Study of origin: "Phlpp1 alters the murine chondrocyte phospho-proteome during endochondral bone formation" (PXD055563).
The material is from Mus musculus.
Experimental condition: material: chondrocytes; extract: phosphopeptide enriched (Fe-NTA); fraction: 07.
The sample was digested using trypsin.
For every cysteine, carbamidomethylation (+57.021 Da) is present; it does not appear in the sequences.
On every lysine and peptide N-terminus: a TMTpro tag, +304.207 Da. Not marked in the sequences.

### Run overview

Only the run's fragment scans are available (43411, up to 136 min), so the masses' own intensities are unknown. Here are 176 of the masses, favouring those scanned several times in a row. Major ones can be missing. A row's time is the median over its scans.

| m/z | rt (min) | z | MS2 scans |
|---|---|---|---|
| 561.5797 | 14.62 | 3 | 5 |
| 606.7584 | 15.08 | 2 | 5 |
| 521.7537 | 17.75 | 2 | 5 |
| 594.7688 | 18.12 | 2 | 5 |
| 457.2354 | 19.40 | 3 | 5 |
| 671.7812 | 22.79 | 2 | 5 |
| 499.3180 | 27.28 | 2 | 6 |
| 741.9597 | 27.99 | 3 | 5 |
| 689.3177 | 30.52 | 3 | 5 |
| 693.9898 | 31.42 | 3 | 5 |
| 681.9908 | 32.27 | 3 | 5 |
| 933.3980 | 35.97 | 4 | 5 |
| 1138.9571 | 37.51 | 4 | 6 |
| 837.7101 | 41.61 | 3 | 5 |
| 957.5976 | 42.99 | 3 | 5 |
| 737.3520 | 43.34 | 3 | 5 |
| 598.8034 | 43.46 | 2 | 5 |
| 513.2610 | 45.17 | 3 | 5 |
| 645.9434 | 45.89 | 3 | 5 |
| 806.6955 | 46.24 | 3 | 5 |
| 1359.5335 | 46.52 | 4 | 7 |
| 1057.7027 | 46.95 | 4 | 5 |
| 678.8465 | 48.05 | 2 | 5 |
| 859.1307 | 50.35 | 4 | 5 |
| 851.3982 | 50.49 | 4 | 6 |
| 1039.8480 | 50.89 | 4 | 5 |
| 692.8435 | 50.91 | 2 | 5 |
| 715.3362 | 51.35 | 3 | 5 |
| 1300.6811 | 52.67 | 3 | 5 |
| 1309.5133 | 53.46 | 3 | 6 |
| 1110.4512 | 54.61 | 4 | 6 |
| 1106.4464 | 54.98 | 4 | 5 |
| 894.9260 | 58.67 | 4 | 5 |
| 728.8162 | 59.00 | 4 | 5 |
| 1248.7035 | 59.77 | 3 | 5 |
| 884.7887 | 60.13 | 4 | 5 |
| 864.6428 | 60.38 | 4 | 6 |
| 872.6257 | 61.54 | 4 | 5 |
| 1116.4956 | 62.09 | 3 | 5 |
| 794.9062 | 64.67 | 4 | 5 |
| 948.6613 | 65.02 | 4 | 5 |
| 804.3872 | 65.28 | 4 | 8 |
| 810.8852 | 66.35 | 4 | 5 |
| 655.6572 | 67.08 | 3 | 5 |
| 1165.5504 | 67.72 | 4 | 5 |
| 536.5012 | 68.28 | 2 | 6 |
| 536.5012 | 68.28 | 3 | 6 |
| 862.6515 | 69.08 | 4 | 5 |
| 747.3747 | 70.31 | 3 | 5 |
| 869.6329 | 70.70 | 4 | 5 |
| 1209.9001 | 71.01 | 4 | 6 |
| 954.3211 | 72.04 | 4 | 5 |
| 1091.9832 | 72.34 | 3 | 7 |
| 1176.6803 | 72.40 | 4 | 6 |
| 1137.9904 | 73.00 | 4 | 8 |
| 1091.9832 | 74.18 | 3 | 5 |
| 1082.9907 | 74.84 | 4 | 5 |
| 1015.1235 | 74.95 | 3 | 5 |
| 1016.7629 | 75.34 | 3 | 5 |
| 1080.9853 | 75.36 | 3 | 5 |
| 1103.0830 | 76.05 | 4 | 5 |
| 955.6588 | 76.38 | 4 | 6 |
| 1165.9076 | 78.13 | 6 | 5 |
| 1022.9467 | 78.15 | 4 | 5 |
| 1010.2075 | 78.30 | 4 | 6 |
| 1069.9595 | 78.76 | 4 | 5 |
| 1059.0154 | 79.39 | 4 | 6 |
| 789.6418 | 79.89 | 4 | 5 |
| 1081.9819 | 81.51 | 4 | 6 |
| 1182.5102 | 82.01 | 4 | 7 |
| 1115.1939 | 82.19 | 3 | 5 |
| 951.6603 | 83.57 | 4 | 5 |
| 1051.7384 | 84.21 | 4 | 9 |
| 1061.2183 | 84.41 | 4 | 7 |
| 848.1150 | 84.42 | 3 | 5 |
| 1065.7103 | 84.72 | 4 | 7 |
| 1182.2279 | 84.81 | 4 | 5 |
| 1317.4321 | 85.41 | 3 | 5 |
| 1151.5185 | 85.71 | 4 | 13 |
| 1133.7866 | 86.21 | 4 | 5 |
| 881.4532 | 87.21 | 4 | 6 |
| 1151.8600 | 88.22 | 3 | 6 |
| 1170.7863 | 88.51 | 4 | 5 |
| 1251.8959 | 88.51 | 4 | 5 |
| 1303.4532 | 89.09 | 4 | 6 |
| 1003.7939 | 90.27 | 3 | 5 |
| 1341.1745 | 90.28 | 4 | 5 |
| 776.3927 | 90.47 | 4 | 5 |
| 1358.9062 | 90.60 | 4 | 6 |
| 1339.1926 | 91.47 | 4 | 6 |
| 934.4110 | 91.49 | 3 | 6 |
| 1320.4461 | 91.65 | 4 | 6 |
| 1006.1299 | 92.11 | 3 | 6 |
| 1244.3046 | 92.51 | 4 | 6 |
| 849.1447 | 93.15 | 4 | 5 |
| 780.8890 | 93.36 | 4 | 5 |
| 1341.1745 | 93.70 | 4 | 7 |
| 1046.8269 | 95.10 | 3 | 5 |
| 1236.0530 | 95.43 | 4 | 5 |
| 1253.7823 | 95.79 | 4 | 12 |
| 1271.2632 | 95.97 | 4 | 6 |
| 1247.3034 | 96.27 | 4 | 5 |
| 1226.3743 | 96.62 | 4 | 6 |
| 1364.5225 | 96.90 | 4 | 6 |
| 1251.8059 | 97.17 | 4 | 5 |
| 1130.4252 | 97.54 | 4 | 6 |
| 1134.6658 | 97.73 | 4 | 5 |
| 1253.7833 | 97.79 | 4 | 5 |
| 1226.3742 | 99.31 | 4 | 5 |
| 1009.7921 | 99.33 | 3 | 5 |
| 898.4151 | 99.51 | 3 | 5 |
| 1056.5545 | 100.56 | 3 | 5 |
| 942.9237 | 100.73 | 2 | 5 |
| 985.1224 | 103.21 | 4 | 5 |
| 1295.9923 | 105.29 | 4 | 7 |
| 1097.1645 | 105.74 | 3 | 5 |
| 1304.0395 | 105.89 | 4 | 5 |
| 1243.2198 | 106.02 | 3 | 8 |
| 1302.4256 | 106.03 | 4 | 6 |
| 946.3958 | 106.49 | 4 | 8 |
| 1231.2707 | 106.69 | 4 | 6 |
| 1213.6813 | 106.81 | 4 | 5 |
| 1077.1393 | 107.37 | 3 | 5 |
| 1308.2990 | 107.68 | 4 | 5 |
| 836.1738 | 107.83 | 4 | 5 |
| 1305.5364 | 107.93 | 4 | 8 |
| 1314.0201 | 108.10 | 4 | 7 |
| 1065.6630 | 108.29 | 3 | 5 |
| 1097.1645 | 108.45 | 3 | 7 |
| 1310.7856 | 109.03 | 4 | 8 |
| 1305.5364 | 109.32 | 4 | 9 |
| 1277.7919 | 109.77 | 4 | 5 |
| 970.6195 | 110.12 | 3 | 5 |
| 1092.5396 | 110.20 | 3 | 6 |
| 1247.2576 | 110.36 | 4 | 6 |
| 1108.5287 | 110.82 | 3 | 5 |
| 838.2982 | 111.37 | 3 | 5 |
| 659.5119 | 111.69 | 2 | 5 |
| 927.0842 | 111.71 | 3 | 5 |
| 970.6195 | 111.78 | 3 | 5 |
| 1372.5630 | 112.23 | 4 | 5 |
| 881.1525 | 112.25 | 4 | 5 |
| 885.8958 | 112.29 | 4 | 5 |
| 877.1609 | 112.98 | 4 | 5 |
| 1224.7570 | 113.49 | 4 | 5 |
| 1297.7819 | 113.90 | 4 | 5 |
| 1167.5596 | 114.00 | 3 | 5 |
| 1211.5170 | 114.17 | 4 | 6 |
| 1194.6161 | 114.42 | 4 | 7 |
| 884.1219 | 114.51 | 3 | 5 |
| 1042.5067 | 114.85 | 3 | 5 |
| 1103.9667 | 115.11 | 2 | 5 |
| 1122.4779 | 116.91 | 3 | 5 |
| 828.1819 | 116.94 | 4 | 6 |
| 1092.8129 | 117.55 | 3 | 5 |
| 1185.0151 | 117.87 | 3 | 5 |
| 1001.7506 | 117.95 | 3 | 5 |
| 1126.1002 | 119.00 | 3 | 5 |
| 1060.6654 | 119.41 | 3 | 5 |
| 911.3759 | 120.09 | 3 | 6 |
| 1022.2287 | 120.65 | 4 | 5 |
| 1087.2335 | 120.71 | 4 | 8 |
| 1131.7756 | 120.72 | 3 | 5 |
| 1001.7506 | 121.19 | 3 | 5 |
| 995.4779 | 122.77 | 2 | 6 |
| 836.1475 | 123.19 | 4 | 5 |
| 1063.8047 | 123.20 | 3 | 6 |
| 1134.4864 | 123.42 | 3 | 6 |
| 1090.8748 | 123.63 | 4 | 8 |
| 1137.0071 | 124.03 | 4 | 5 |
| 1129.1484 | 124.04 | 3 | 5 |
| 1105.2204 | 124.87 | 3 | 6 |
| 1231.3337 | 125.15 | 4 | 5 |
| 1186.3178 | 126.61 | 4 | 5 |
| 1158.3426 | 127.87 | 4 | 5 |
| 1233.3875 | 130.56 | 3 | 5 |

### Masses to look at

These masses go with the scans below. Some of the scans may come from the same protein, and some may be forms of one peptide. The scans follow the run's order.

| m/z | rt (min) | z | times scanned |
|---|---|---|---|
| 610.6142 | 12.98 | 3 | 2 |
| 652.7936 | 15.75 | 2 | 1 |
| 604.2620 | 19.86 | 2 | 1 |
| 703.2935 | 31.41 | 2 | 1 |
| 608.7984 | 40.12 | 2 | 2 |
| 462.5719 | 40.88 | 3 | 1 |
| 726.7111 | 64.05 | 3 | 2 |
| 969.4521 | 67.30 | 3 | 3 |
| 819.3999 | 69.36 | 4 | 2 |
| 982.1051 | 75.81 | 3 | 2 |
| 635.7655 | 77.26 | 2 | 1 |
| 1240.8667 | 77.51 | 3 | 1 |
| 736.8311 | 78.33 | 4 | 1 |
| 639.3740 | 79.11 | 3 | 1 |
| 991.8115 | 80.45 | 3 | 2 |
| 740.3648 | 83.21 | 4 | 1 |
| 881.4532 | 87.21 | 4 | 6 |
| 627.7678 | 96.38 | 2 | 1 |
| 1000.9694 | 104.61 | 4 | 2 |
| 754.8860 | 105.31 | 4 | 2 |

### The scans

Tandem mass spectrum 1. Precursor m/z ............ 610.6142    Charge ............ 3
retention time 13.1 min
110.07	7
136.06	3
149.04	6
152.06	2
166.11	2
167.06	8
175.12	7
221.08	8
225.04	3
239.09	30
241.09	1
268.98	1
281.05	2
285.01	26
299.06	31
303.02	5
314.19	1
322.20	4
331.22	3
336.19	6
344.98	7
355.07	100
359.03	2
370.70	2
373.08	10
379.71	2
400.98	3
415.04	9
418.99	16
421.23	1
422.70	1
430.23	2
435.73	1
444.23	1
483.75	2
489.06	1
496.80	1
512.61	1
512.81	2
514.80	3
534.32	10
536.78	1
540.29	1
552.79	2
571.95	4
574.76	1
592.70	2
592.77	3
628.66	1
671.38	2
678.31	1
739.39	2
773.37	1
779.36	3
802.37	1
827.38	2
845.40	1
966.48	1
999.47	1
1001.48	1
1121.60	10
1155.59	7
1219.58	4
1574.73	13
Potential peptides:
  ATGHSEAGSGS[+79.9663]GDRR at M+1 | 50%
  ATGHSEAGS[+79.9663]GSGDRR at M+1 | 35%
Fragment annotation for the leading candidate: H immonium at 110.07 | y2++ at 166.11 | y1 at 175.12 | y2-NH3 at 314.19 | y2 at 331.22 | b4++ at 336.19 | b5-H2O++ at 370.70 | b5++ at 379.71 | y9-H3PO4++ at 422.70 | b6++ at 444.23 | b3 at 534.32 | b4 at 671.38 | y14-H3PO4++ at 678.31 | y8-H3PO4 at 773.37

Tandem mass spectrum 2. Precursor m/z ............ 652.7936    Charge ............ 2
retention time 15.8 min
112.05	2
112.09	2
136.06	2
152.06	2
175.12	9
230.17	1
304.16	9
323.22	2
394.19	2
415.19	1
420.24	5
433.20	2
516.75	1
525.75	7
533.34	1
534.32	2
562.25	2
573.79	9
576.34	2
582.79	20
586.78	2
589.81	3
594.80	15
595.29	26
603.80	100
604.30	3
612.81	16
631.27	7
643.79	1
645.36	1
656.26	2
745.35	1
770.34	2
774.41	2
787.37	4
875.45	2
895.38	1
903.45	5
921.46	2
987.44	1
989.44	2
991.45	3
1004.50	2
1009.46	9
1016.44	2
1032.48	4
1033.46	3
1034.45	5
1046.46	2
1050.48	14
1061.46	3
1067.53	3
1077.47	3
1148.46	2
Potential peptides:
  DRS[+79.9663]EEER | 99%
Fragment annotation: R-NH3 immonium at 112.09 | y1 at 175.12 | y2 at 304.16 | y6-H3PO4++ at 394.19 | y3-H2O at 415.19 | b1 at 420.24 | y3 at 433.20 | b6-H3PO4++ at 516.75 | y4 at 562.25 | b2 at 576.34 | precursor-H3PO4++ at 603.80 | y5-H3PO4 at 631.27 | precursor-H2O++ at 643.79 | b3-H3PO4 at 645.36 | b4-H3PO4 at 774.41 | y6-H3PO4 at 787.37 | b5-H3PO4 at 903.45 | b6-H3PO4 at 1032.48

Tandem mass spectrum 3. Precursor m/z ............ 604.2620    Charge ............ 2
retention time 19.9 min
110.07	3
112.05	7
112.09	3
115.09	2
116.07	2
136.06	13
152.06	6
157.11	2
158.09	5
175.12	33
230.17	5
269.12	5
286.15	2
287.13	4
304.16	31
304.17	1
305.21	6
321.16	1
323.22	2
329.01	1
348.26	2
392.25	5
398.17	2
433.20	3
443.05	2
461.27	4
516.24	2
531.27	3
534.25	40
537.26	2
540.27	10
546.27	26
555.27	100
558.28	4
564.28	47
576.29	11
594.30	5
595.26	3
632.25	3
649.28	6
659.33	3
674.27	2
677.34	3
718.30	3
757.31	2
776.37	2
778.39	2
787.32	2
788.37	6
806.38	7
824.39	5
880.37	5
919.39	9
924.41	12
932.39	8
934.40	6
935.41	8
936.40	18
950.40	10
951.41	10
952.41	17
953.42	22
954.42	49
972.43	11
Potential peptides:
  SS[+79.9663]DTEER | 98%
Fragment annotation: R-NH3 immonium at 112.09 | y1-H2O at 157.11 | y1-NH3 at 158.09 | y1 at 175.12 | y2-H2O at 286.15 | y2-NH3 at 287.13 | y2 at 304.16 | intact tag at 305.21 | b1 at 392.25 | y3 at 433.20 | b2-H3PO4 at 461.27 | y4-H2O at 516.24 | y4 at 534.25 | precursor-H3PO4++ at 555.27 | b3-H3PO4 at 576.29 | precursor-H2O++ at 595.26 | y5-NH3 at 632.25 | y5 at 649.28 | b3 at 674.27 | b4-H3PO4 at 677.34 | y6-H3PO4 at 718.30 | b4-H2O at 757.31 | b5-H3PO4 at 806.38

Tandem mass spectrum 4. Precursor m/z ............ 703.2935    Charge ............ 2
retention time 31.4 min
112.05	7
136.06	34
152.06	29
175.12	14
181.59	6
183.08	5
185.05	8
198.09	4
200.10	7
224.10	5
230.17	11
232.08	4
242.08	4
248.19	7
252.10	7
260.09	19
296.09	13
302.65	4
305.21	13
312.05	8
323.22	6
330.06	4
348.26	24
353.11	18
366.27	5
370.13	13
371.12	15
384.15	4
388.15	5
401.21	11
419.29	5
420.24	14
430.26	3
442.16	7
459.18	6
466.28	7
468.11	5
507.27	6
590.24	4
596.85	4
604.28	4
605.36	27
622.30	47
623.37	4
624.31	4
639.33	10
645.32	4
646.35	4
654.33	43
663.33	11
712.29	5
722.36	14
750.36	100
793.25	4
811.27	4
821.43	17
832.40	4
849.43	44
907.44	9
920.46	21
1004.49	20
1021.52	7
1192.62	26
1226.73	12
Potential peptides:
  DSDQVAQS[+79.9663]DG | 99%
Fragment annotation: y3-H3PO4 at 260.09 | intact tag at 305.21 | y4-H3PO4 at 388.15 | b1 at 420.24 | y5-H3PO4 at 459.18 | y4-H2O at 468.11 | b2 at 507.27 | b3 at 622.30 | a4 at 722.36 | b4 at 750.36 | a5 at 821.43 | b5-NH3 at 832.40 | b5 at 849.43 | b6 at 920.46

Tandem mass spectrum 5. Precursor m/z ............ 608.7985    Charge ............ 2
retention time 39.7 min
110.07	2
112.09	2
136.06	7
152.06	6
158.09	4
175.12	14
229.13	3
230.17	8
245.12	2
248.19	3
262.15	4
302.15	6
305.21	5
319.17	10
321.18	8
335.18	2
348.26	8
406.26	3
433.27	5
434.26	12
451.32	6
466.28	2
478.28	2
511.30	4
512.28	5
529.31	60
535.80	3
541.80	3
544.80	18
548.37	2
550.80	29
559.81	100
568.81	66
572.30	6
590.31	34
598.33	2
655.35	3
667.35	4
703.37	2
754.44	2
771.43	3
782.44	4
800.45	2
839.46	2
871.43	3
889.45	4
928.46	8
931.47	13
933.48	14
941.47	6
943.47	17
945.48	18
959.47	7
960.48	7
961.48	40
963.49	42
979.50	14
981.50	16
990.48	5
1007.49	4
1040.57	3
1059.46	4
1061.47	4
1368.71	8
Potential peptides:
  ESS[+79.9663]PLGSR | 90%
  ES[+79.9663]SPLGSR | 10%
Fragment annotation for the leading candidate: R-NH3 immonium at 112.09 | y1-NH3 at 158.09 | y1 at 175.12 | y2-NH3 at 245.12 | y2 at 262.15 | y3-NH3 at 302.15 | intact tag at 305.21 | y3 at 319.17 | a1 at 406.26 | b1 at 434.26 | y5-H2O at 511.30 | y5-NH3 at 512.28 | y5 at 529.31 | precursor-H3PO4++ at 559.81 | b3-H3PO4 at 590.31 | y6-H3PO4 at 598.33 | b5-H3PO4 at 800.45

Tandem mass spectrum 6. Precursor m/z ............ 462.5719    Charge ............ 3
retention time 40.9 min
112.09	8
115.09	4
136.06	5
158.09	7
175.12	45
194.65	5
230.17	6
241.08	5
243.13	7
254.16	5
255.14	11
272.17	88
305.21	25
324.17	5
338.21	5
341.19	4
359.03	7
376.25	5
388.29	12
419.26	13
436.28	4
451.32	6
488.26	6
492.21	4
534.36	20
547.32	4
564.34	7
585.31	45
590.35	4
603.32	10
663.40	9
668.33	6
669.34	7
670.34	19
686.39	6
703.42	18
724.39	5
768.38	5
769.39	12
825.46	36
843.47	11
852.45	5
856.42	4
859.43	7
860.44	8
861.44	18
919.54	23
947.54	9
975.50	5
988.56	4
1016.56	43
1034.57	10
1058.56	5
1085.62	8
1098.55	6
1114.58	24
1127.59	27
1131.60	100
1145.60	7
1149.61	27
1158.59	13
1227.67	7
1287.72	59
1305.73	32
Potential peptides:
  NQRPFS[+79.9663]PR | 99%
Fragment annotation: R-NH3 immonium at 112.09 | y1-NH3 at 158.09 | y1 at 175.12 | y2-H2O at 254.16 | y2-NH3 at 255.14 | y2 at 272.17 | intact tag at 305.21 | y3-H3PO4 at 341.19 | b1 at 419.26 | y4-H3PO4 at 488.26 | b2 at 547.32 | y5-H3PO4 at 585.31 | b3-NH3 at 686.39 | b3 at 703.42 | a5 at 919.54 | b5 at 947.54 | b6-H3PO4 at 1016.56

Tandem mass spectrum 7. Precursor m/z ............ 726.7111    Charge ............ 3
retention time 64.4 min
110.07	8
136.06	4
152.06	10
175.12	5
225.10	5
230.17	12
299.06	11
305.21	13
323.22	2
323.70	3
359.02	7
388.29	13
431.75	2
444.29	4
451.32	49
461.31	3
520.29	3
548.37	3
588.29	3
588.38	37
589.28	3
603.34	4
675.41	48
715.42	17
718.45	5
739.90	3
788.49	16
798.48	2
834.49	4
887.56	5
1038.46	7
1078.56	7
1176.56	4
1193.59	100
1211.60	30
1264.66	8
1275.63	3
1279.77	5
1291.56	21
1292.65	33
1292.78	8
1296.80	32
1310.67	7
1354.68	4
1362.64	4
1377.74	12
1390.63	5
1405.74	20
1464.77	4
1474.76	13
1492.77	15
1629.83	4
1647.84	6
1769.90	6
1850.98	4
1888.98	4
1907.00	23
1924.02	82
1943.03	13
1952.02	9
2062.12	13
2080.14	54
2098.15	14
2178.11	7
Potential peptides:
  RQGS[+79.9663]FSEDVISHK | 95%
Fragment annotation: H immonium at 110.07 | internal SH at 225.10 | intact tag at 305.21 | b3++ at 323.70 | b5-H3PO4++ at 431.75 | y5++ at 444.29 | y1 at 451.32 | b1 at 461.31 | y2 at 588.38 | y3 at 675.41 | b4-H3PO4 at 715.42 | y4 at 788.49 | y5 at 887.56 | b7-H3PO4 at 1078.56 | b8-H3PO4 at 1193.59 | b8 at 1291.56 | b9-H3PO4 at 1292.65 | a9 at 1362.64 | b9 at 1390.63 | b10-H3PO4 at 1405.74 | b11-H3PO4 at 1492.77 | b12-H3PO4 at 1629.83 | precursor at 2178.11

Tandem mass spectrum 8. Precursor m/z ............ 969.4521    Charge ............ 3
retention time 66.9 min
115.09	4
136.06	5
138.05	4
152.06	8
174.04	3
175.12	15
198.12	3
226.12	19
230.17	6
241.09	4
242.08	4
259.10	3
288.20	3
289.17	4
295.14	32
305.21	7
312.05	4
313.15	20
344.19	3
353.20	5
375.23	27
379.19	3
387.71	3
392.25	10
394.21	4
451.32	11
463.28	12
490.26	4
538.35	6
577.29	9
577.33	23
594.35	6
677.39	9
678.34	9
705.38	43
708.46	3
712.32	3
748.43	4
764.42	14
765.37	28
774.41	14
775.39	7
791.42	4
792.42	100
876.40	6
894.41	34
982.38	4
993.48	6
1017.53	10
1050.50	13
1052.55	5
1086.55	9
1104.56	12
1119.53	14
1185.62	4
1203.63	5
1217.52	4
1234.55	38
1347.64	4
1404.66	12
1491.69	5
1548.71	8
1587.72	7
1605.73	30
Potential peptides:
  SANQSPQSVGGSGIDS[+79.9663]GVESTSDSLR | 99%
Fragment annotation: y1 at 175.12 | internal PQ-CO at 198.12 | internal PQ at 226.12 | internal GGSG at 259.10 | y2 at 288.20 | internal QSP-H2O at 295.14 | intact tag at 305.21 | internal QSP at 313.15 | y3 at 375.23 | b1 at 392.25 | b2 at 463.28 | y4 at 490.26 | y5 at 577.29 | b3 at 577.33 | a4 at 677.39 | y6 at 678.34 | b4 at 705.38 | a5 at 764.42 | y7 at 765.37 | b5-H2O at 774.41 | b5-NH3 at 775.39 | b5 at 792.42 | y8-H2O at 876.40 | y8 at 894.41 | y9 at 993.48 | b7 at 1017.53 | y10 at 1050.50 | b8-H2O at 1086.55 | b8 at 1104.56 | y11-H3PO4 at 1119.53 | b9-H2O at 1185.62 | b9 at 1203.63 | y12-H3PO4 at 1234.55 | y13-H3PO4 at 1347.64 | y14-H3PO4 at 1404.66 | y15-H3PO4 at 1491.69 | y16-H3PO4 at 1548.71 | y17-H3PO4 at 1605.73

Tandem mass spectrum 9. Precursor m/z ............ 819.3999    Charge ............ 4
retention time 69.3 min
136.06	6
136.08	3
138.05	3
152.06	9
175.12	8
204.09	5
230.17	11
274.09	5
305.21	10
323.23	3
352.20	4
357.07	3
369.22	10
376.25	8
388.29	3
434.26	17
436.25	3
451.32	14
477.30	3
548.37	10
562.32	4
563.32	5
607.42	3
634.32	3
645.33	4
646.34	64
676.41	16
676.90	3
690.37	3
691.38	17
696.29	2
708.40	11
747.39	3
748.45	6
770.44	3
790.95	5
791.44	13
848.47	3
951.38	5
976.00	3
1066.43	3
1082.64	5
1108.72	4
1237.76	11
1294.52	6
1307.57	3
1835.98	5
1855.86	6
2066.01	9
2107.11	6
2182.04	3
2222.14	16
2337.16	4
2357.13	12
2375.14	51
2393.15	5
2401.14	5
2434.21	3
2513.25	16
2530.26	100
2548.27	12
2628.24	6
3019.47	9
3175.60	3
Potential peptides:
  EPDPPDDRDAS[+79.9663]DVEDEKPPLPPR | 99%
Fragment annotation: y1 at 175.12 | intact tag at 305.21 | y3-NH3 at 352.20 | y3 at 369.22 | b1 at 434.26 | b3 at 646.34 | y6 at 676.41 | y9++ at 676.90 | internal PPDDRD at 696.29 | y11++ at 790.95 | y12++ at 848.47 | y15-H3PO4++ at 976.00 | y7 at 1108.72 | y8 at 1237.76 | y14-H3PO4 at 1835.98 | y16-H3PO4 at 2107.11 | y17-H3PO4 at 2222.14 | y18-H3PO4 at 2337.16 | y19-H3PO4 at 2434.21

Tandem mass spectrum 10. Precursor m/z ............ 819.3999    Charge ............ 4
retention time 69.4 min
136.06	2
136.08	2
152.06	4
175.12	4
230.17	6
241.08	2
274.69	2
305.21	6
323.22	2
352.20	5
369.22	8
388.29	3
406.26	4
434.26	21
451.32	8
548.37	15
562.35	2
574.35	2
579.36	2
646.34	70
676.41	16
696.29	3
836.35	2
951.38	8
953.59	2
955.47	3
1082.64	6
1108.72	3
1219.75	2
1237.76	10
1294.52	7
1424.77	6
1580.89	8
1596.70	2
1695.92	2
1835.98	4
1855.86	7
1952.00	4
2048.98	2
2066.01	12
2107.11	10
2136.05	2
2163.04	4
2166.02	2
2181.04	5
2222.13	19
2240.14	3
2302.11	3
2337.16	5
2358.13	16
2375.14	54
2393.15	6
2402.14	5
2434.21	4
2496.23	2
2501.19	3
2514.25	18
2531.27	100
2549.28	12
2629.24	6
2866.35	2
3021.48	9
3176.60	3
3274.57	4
The same precursor as scan 9 and at about the same time. Shared peaks include that scan's b1, b3, y1, y3, y6, y7 and y8.
Potential peptides:
  EPDPPDDRDAS[+79.9663]DVEDEKPPLPPR | 99%
Fragment annotation: y1 at 175.12 | intact tag at 305.21 | y3-NH3 at 352.20 | y3 at 369.22 | a1 at 406.26 | b1 at 434.26 | internal EK at 562.35 | y5 at 579.36 | b3 at 646.34 | y6 at 676.41 | internal PPDDRD at 696.29 | b6 at 955.47 | y7 at 1108.72 | y8-H2O at 1219.75 | y8 at 1237.76 | y11 at 1580.89 | b12-H3PO4 at 1596.70 | y12 at 1695.92 | y14-H3PO4 at 1835.98 | y15 at 2048.98 | y16-H3PO4 at 2107.11 | y17-H3PO4 at 2222.13 | y17-H2O at 2302.11 | y18-H3PO4 at 2337.16 | y19-H3PO4 at 2434.21 | b17-H3PO4 at 2501.19 | y20-H3PO4 at 2531.27 | y20 at 2629.24 | precursor at 3274.57

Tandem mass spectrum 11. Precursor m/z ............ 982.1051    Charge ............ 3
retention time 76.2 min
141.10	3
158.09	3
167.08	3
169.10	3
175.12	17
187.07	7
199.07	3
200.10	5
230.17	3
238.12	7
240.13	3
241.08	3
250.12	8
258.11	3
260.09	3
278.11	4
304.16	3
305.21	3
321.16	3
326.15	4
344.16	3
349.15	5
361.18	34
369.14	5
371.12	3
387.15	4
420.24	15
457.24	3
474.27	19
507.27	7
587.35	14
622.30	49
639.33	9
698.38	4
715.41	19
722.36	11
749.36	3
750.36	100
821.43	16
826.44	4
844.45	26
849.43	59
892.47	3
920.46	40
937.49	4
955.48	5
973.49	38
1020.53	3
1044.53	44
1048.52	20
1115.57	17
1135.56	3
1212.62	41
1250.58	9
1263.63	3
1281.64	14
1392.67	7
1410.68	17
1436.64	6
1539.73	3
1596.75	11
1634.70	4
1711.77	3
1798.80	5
Relative to scan 4, the neutral mass is about 1538.72 Da heavier. Shared peaks include that scan's b1, b2, b3, b4, b5 and b6.
Potential peptides:
  DSDQVAQSDGEES[+79.9663]PAAEEQLLGER | 99%
Fragment annotation: internal PA-CO at 141.10 | y1-NH3 at 158.09 | internal PA at 169.10 | y1 at 175.12 | internal GE at 187.07 | internal AQ at 200.10 | internal PAA at 240.13 | internal EQ at 258.11 | internal SDG at 260.09 | y2 at 304.16 | intact tag at 305.21 | y3-NH3 at 344.16 | y3 at 361.18 | internal EEQ-H2O at 369.14 | internal EEQ at 387.15 | b1 at 420.24 | y4-NH3 at 457.24 | y4 at 474.27 | b2 at 507.27 | y5 at 587.35 | b3 at 622.30 | y6-NH3 at 698.38 | y6 at 715.41 | a4 at 722.36 | b4 at 750.36 | a5 at 821.43 | y7-H2O at 826.44 | y7 at 844.45 | b5 at 849.43 | a6 at 892.47 | b6 at 920.46 | y8-H2O at 955.48 | y8 at 973.49 | a7 at 1020.53 | y9 at 1044.53 | b7 at 1048.52 | y10 at 1115.57 | b8 at 1135.56 | y11 at 1212.62 | b9 at 1250.58 | y12-H3PO4 at 1281.64 | y13-H3PO4 at 1410.68 | b11 at 1436.64 | y14-H3PO4 at 1539.73 | y15-H3PO4 at 1596.75 | b13-H3PO4 at 1634.70 | y16-H3PO4 at 1711.77 | y17-H3PO4 at 1798.80

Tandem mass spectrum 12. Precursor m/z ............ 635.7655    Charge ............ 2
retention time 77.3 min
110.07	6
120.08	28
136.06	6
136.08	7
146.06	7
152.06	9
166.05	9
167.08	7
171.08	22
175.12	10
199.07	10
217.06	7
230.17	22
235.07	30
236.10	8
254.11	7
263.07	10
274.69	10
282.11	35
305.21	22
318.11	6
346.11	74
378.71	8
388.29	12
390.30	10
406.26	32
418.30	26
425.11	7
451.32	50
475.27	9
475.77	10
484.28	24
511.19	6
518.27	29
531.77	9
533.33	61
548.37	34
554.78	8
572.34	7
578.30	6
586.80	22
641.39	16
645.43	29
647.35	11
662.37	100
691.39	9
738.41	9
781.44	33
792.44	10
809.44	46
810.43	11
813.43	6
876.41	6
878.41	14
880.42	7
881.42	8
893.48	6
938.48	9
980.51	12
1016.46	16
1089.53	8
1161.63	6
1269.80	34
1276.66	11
Potential peptides:
  IDEFES[+79.9663]M[+15.9949] | 99%
Fragment annotation: F immonium at 120.08 | y1 at 166.05 | y2-H3PO4 at 235.07 | intact tag at 305.21 | a1 at 390.30 | b1 at 418.30 | y4-H3PO4 at 511.19 | b2 at 533.33 | b3 at 662.37 | a4 at 781.44 | b4 at 809.44 | b5 at 938.48

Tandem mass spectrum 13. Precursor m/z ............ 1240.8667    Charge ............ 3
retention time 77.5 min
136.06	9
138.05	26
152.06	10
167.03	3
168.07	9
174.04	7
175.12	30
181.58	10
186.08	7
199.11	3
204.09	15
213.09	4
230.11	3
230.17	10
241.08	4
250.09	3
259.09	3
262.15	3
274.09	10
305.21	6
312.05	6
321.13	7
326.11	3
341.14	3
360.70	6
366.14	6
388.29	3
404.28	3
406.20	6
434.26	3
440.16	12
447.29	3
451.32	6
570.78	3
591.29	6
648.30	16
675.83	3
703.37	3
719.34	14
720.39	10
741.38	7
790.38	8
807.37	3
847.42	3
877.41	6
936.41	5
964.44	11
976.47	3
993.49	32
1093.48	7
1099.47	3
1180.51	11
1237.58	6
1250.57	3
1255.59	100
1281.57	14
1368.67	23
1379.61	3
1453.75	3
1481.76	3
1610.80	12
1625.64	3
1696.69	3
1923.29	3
Potential peptides:
  RGSDASDFDLLET[+79.9663]QSACSDTSESSAAGGQGSSR | 45%
  RGSDASDFDLLETQSACS[+79.9663]DTSESSAAGGQGSSR | 45%
  RGSDASDFDLLETQS[+79.9663]ACSDTSESSAAGGQGSSR | 5%
Fragment annotation for the leading candidate: y1 at 175.12 | internal SAA at 230.11 | y2 at 262.15 | intact tag at 305.21 | b4++ at 360.70 | y4 at 406.20 | b8++ at 570.78 | y6 at 591.29 | y7 at 648.30 | b10-H2O++ at 675.83 | b4-NH3 at 703.37 | y8 at 719.34 | b4 at 720.39 | b11++ at 741.38 | y9 at 790.38 | b13-H3PO4++ at 847.42 | y10 at 877.41 | y11 at 964.44 | b7-NH3 at 976.47 | b7 at 993.49 | y12 at 1093.48 | y13 at 1180.51 | b9-H2O at 1237.58 | b9 at 1255.59 | y14 at 1281.57 | b10 at 1368.67 | a11 at 1453.75 | b11 at 1481.76 | b12 at 1610.80 | y17-H2O at 1625.64 | y18-H2O at 1696.69

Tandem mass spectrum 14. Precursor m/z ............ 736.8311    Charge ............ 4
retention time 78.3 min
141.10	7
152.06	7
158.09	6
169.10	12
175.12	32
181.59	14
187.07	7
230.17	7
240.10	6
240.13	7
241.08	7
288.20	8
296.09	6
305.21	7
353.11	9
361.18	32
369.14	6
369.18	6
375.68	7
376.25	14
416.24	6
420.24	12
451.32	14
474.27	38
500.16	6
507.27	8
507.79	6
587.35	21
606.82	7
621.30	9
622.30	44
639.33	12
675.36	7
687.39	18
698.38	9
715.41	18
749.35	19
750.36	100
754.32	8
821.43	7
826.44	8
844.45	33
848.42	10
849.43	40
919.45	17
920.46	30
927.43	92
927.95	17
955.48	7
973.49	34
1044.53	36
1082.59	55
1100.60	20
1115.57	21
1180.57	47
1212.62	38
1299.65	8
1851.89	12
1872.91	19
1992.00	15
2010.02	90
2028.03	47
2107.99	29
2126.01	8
Same neutral mass as scan 11, in a different charge state, but 2 min later. A modification may sit on another residue here, which would move the fragments between the two sites. The peaks in common include scan 11's y4, y5, y6, y7, y8, y9, y10 and y11.
Potential peptides:
  DSDQVAQS[+79.9663]DGEESPAAEEQLLGER | 70%
  DSDQVAQSDGEES[+79.9663]PAAEEQLLGER | 30%
Fragment annotation for the leading candidate: internal PA-CO at 141.10 | y1-NH3 at 158.09 | internal PA at 169.10 | y1 at 175.12 | internal GE at 187.07 | internal PAA at 240.13 | intact tag at 305.21 | y3 at 361.18 | internal PAAE at 369.18 | b1 at 420.24 | y4 at 474.27 | b2 at 507.27 | y5 at 587.35 | y11++ at 606.82 | b3 at 622.30 | y6-NH3 at 698.38 | y6 at 715.41 | b4 at 750.36 | a5 at 821.43 | y7-H2O at 826.44 | y7 at 844.45 | b5 at 849.43 | b6 at 920.46 | y8-H2O at 955.48 | y8 at 973.49 | y9 at 1044.53 | y10 at 1115.57 | y11 at 1212.62 | y12 at 1299.65

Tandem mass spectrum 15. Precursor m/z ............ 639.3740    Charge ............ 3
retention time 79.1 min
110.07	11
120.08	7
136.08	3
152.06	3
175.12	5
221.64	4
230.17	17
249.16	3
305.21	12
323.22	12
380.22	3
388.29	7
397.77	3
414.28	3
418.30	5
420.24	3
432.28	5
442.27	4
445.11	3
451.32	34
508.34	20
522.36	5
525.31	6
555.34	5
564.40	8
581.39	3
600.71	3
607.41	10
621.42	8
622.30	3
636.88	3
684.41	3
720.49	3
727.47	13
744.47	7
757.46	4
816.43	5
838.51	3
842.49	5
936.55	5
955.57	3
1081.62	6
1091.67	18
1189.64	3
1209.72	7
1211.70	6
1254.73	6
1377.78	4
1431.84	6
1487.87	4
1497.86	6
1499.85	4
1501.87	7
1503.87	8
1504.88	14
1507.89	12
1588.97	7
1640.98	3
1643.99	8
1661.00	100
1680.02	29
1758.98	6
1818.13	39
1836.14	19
Potential peptides:
  KGS[+79.9663]LDYLK | 99%
Fragment annotation: Y immonium at 136.08 | intact tag at 305.21 | b2++ at 397.77 | b3-H3PO4++ at 432.28 | y1 at 451.32 | y2 at 564.40 | b7-H3PO4++ at 684.41 | y3 at 727.47 | y4 at 842.49 | y5 at 955.57 | y7-H3PO4 at 1081.62 | b5-H3PO4 at 1091.67 | b5 at 1189.64 | b6-H3PO4 at 1254.73

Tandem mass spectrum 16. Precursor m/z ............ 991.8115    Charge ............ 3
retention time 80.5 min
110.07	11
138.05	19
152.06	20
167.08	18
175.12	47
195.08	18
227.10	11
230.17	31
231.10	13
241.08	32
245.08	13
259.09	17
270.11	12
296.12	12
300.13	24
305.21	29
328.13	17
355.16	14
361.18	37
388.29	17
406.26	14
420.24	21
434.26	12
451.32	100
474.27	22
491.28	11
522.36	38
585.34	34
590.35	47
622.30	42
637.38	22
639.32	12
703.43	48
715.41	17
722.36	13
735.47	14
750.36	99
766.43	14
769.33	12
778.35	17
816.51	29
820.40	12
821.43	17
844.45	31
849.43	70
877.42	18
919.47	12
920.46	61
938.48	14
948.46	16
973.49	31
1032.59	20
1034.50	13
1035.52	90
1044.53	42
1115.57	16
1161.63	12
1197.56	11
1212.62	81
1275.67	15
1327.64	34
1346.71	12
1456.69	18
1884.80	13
Potential peptides:
  EGVILT[+79.9663]NEN[+0.9840]AASPEQPGDEDAK | 45%
  EGVILT[+79.9663]N[+0.9840]ENAASPEQPGDEDAK | 35%
  EGVILT[+79.9663]NENAASPEQ[+0.9840]PGDEDAK | 5%
Fragment annotation for the leading candidate: internal PGD at 270.11 | intact tag at 305.21 | internal PEQ at 355.16 | a1 at 406.26 | b1 at 434.26 | y1 at 451.32 | b2 at 491.28 | y2 at 522.36 | b3 at 590.35 | y3 at 637.38 | b4 at 703.43 | y4 at 766.43 | b5 at 816.51 | y6-H2O at 920.46 | y6 at 938.48 | y7 at 1035.52

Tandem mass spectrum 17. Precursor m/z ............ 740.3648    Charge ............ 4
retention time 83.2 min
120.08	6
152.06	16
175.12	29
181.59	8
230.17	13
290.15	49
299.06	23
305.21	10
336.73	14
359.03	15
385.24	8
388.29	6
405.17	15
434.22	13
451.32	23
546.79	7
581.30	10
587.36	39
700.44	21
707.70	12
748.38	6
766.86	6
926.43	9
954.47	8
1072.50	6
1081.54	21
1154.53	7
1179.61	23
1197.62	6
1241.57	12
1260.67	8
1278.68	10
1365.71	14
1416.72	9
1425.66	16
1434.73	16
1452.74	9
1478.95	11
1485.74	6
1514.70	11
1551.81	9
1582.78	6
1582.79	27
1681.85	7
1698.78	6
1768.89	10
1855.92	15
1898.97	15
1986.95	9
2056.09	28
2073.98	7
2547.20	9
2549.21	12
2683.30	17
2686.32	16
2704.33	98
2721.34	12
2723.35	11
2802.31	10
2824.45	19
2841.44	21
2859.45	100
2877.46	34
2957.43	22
Potential peptides:
  RGS[+79.9663]ISSMSSVSSVLDEKDDDR | 70%
  RGSIS[+79.9663]SMSSVSSVLDEKDDDR | 20%
  RGSISS[+79.9663]MSSVSSVLDEKDDDR | 5%
Fragment annotation for the leading candidate: y1 at 175.12 | y2 at 290.15 | intact tag at 305.21 | y3 at 405.17 | b5-H2O++ at 434.22 | b8-H3PO4++ at 546.79 | b3-H3PO4 at 587.36 | b4-H3PO4 at 700.44 | y10++ at 748.38 | b12-H2O++ at 766.86 | b6-H2O at 954.47 | y17-NH3++ at 1072.50 | y6 at 1081.54 | b9-H3PO4 at 1179.61 | b10-H3PO4 at 1278.68 | b11-H3PO4 at 1365.71 | b12-H3PO4 at 1452.74 | b13-H3PO4 at 1551.81 | y11 at 1582.79 | y12 at 1681.85 | y13 at 1768.89 | y14 at 1855.92 | y15 at 1986.95 | y16 at 2073.98

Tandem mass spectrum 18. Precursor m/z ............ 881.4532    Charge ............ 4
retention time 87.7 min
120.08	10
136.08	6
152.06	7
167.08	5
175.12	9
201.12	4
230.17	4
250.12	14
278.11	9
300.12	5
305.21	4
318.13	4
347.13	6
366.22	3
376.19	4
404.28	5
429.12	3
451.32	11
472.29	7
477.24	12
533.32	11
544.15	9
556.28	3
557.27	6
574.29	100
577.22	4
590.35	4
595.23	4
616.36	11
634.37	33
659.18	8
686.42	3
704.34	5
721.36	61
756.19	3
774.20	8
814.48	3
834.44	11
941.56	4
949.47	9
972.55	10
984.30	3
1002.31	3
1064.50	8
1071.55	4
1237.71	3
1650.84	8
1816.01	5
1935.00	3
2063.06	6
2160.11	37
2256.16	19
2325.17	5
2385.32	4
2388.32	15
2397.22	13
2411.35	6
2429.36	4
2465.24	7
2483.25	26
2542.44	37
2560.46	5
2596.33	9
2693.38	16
Potential peptides:
  VETPPLSAS[+79.9663]PPQQRPPGPGTGDSAQTLPSLR | 70%
  VETPPLS[+79.9663]ASPPQQRPPGPGTGDSAQTLPSLR | 20%
Fragment annotation for the leading candidate: y1 at 175.12 | intact tag at 305.21 | b1 at 404.28 | y4 at 472.29 | b2 at 533.32 | b3-H2O at 616.36 | b3 at 634.37 | y6 at 686.42 | y7 at 814.48 | b6 at 941.56 | y9 at 972.55 | y21-H2O++ at 1071.55 | y17 at 1650.84 | y19 at 1935.00 | y20 at 2063.06 | y21 at 2160.11 | y24-H3PO4 at 2397.22

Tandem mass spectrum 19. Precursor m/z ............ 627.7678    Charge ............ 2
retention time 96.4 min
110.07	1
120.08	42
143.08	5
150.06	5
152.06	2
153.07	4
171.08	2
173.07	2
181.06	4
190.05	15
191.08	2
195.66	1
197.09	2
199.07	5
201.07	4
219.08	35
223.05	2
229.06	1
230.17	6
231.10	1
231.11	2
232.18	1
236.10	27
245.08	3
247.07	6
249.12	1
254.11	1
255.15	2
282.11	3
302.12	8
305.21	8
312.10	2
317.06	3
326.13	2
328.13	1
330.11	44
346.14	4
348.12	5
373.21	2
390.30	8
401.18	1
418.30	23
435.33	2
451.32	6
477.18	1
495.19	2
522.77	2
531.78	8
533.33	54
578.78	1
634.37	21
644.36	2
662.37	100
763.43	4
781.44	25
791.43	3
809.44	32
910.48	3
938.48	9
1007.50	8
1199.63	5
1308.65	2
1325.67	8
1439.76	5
Relative to scan 12, the neutral mass is about 16.00 Da lighter. Shared peaks include scan 12's b1, b2, b3, b4 and b5. Moved by the same mass: scan 12's y1 to 150.06.
Potential peptides:
  IDEFES[+79.9663]M | 99%
Fragment annotation: F immonium at 120.08 | y1 at 150.06 | y2-H3PO4 at 219.08 | internal DE at 245.08 | intact tag at 305.21 | y2 at 317.06 | y3-H3PO4 at 348.12 | a1 at 390.30 | b1 at 418.30 | y4-H3PO4 at 495.19 | b2 at 533.33 | precursor-H3PO4++ at 578.78 | a3 at 634.37 | b3-H2O at 644.36 | b3 at 662.37 | a4 at 781.44 | b4-H2O at 791.43 | b4 at 809.44 | a5 at 910.48 | b5 at 938.48 | b6-H3PO4 at 1007.50

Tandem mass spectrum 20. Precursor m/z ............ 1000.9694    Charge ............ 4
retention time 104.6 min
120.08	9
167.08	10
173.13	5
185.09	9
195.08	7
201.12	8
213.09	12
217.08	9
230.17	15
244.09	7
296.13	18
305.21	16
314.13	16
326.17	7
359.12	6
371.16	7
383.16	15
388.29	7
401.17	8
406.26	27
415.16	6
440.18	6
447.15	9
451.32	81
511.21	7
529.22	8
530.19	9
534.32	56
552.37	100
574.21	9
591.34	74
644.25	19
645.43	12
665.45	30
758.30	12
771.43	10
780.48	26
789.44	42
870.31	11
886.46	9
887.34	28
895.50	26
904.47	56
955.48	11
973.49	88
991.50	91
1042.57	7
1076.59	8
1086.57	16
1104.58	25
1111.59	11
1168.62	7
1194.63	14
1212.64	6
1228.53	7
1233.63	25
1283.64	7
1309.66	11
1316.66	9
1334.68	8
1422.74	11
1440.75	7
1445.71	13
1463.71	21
Potential peptides:
  TQGPTDSLETEPSESQDNEILDTS[+79.9663]FDDLTK | 90%
  TQGPTDSLETEPSESQDNEILDT[+79.9663]SFDDLTK | 5%
Fragment annotation for the leading candidate: F immonium at 120.08 | internal PS-H2O at 167.08 | internal SL-CO at 173.13 | internal PS at 185.09 | internal SL at 201.12 | internal TD at 217.08 | internal QD at 244.09 | internal PTD-H2O at 296.13 | intact tag at 305.21 | internal PTD at 314.13 | internal DNE at 359.12 | internal GPTD at 371.16 | internal PTDS at 401.17 | b1 at 406.26 | y1 at 451.32 | internal PSESQ at 529.22 | b2 at 534.32 | y2 at 552.37 | b3 at 591.34 | internal PSESQD at 644.25 | y3 at 665.45 | b5-H2O at 771.43 | y4 at 780.48 | b5 at 789.44 | b6-H2O at 886.46 | y5 at 895.50 | b6 at 904.47 | b7-H2O at 973.49 | b7 at 991.50 | y6 at 1042.57 | a8 at 1076.59 | b8-H2O at 1086.57 | b8 at 1104.58 | y7-H3PO4 at 1111.59 | y8-H3PO4 at 1212.64 | b9 at 1233.63 | b10-H2O at 1316.66 | b10 at 1334.68 | y10-H3PO4 at 1440.75 | b11-H2O at 1445.71 | b11 at 1463.71

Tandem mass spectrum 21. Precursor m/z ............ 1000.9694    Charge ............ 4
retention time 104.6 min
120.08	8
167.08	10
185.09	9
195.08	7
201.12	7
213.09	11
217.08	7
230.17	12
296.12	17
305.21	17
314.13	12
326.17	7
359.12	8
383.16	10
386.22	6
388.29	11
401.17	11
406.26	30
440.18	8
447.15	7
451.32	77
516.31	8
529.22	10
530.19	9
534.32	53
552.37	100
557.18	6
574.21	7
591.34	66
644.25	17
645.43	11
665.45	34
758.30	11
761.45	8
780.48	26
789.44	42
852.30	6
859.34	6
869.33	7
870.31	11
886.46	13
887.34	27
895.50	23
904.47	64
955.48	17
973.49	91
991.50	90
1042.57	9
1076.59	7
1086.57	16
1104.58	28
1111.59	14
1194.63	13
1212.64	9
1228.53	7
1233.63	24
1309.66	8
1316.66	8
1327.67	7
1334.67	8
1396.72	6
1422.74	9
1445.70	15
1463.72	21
Same precursor as scan 20 and at about the same time. The peaks in common include that scan's b10, b11, y1, y2, y3, y4, y5 and y6.
Potential peptides:
  TQGPTDSLETEPSESQDNEILDTS[+79.9663]FDDLTK | 95%
Fragment annotation: F immonium at 120.08 | internal PS-H2O at 167.08 | internal PS at 185.09 | internal SL at 201.12 | internal TD at 217.08 | internal PTD-H2O at 296.12 | intact tag at 305.21 | internal PTD at 314.13 | internal DNE at 359.12 | internal PTDS at 401.17 | b1 at 406.26 | y1 at 451.32 | b2-H2O at 516.31 | internal PSESQ at 529.22 | b2 at 534.32 | y2 at 552.37 | b3 at 591.34 | internal PSESQD at 644.25 | y3 at 665.45 | a5 at 761.45 | y4 at 780.48 | b5 at 789.44 | b6-H2O at 886.46 | y5 at 895.50 | b6 at 904.47 | b7-H2O at 973.49 | b7 at 991.50 | y6 at 1042.57 | a8 at 1076.59 | b8-H2O at 1086.57 | b8 at 1104.58 | y7-H3PO4 at 1111.59 | y8-H3PO4 at 1212.64 | b9 at 1233.63 | b10-H2O at 1316.66 | y9-H3PO4 at 1327.67 | b10 at 1334.67 | b11-H2O at 1445.70 | b11 at 1463.72

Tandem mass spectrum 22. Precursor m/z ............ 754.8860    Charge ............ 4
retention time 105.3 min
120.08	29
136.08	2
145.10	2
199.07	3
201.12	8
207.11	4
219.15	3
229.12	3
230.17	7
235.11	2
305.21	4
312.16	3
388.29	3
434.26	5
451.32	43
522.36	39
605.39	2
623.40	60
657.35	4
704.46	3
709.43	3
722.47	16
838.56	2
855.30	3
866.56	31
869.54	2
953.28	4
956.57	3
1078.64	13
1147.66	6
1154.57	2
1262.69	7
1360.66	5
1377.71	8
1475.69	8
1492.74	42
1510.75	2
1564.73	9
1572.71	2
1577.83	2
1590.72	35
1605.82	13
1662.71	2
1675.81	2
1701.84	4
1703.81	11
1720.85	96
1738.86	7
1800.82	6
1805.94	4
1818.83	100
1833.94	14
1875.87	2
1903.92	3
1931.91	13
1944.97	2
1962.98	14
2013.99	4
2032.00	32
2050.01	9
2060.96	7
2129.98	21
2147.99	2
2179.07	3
Potential peptides:
  EKPDS[+79.9663]DDDLDIESFVTAK | 99%
Fragment annotation: F immonium at 120.08 | internal VT at 201.12 | internal SF-CO at 207.11 | internal DL at 229.12 | internal SF at 235.11 | intact tag at 305.21 | b1 at 434.26 | y1 at 451.32 | y2 at 522.36 | y3-H2O at 605.39 | y3 at 623.40 | y4-H2O at 704.46 | y4 at 722.47 | a2 at 838.56 | b2 at 866.56 | y5 at 869.54 | y6 at 956.57 | b4 at 1078.64 | b5-H3PO4 at 1147.66 | b6-H3PO4 at 1262.69 | b6 at 1360.66 | b7-H3PO4 at 1377.71 | b7 at 1475.69 | b8-H3PO4 at 1492.74 | b8-H2O at 1572.71 | b8 at 1590.72 | b9-H3PO4 at 1605.82 | a9 at 1675.81 | b9 at 1703.81 | b10-H3PO4 at 1720.85 | b10-H2O at 1800.82 | b10 at 1818.83 | b11-H3PO4 at 1833.94 | a11 at 1903.92 | b11 at 1931.91 | b12-H3PO4 at 1962.98 | b13-H3PO4 at 2050.01 | b12 at 2060.96 | b13-H2O at 2129.98 | b13 at 2147.99

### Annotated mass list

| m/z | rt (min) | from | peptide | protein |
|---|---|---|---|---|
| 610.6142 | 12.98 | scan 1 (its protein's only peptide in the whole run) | ATGHSEAGSGS[+79.9663]GDRR at M+1 (site uncertain) | Pak4 (rests on one peptide) |
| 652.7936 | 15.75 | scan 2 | DRS[+79.9663]EEER | Msn |
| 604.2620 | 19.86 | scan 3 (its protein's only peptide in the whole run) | SS[+79.9663]DTEER | N4bp1 (rests on one peptide) |
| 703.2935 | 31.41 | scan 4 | DSDQVAQS[+79.9663]DG | Sec31a |
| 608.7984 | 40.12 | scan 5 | ESS[+79.9663]PLGSR (site uncertain) | Lpin1 |
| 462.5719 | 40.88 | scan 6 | NQRPFS[+79.9663]PR | Luzp1 |
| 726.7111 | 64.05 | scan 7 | RQGS[+79.9663]FSEDVISHK | Macf1 |
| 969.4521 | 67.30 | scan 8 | SANQSPQSVGGSGIDS[+79.9663]GVESTSDSLR | Lpin1 |
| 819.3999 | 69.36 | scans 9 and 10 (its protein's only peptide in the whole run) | EPDPPDDRDAS[+79.9663]DVEDEKPPLPPR | Inppl1 (rests on one peptide) |
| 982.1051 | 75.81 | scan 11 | DSDQVAQSDGEES[+79.9663]PAAEEQLLGER | Sec31a |
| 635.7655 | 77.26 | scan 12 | IDEFES[+79.9663]M[+15.9949] | Msn (or a close relative) |
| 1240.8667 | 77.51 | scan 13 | RGSDASDFDLLET[+79.9663]QSACSDTSESSAAGGQGSSR (site uncertain) | Macf1 |
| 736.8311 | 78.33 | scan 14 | DSDQVAQS[+79.9663]DGEESPAAEEQLLGER (site uncertain) | Sec31a |
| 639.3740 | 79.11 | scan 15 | KGS[+79.9663]LDYLK | Luzp1 |
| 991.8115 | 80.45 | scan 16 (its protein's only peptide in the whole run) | EGVILT[+79.9663]NEN[+0.9840]AASPEQPGDEDAK (uncertain) | Nsun2 (rests on one peptide) |
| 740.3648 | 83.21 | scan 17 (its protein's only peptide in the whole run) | RGS[+79.9663]ISSMSSVSSVLDEKDDDR (site uncertain) | Rbsn (rests on one peptide) |
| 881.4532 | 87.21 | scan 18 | VETPPLSAS[+79.9663]PPQQRPPGPGTGDSAQTLPSLR (site uncertain) | Tsc22d4 |
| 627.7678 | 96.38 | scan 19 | IDEFES[+79.9663]M | Msn (or a close relative) |
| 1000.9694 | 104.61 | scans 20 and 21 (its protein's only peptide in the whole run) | TQGPTDSLETEPSESQDNEILDTS[+79.9663]FDDLTK | Rpp38 (rests on one peptide) |
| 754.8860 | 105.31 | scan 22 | EKPDS[+79.9663]DDDLDIESFVTAK | Luzp1 |

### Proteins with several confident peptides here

- Scans 2, 12 and 19: 2 peptides of Moesin (Msn, P26041). These scans cover residues 502-508 and 571-577 of its 577 residues. 1 of the peptides could also come from a close relative.
- Scans 4, 11 and 14: 2 peptides of Protein transport protein Sec31A (Sec31a, Q3UPL0). These scans cover residues 519-542 of its 1230 residues.
- Scans 5 and 8: 2 peptides of Phosphatidate phosphatase LPIN1 (Lpin1, Q91ZP3). These scans cover residues 326-333 and 468-493 of its 924 residues.
- Scans 6, 15 and 22: 3 peptides of Leucine zipper protein 1 (Luzp1, Q8R4U7). These scans cover residues 259-266, 656-673 and 741-748 of its 1068 residues.
- Scans 7 and 13: 2 peptides of Microtubule-actin cross-linking factor 1, isoforms 1/2/3/4 (Macf1, Q9QXZ0). These scans cover residues 3886-3898 and 7294-7326 of its 7354 residues.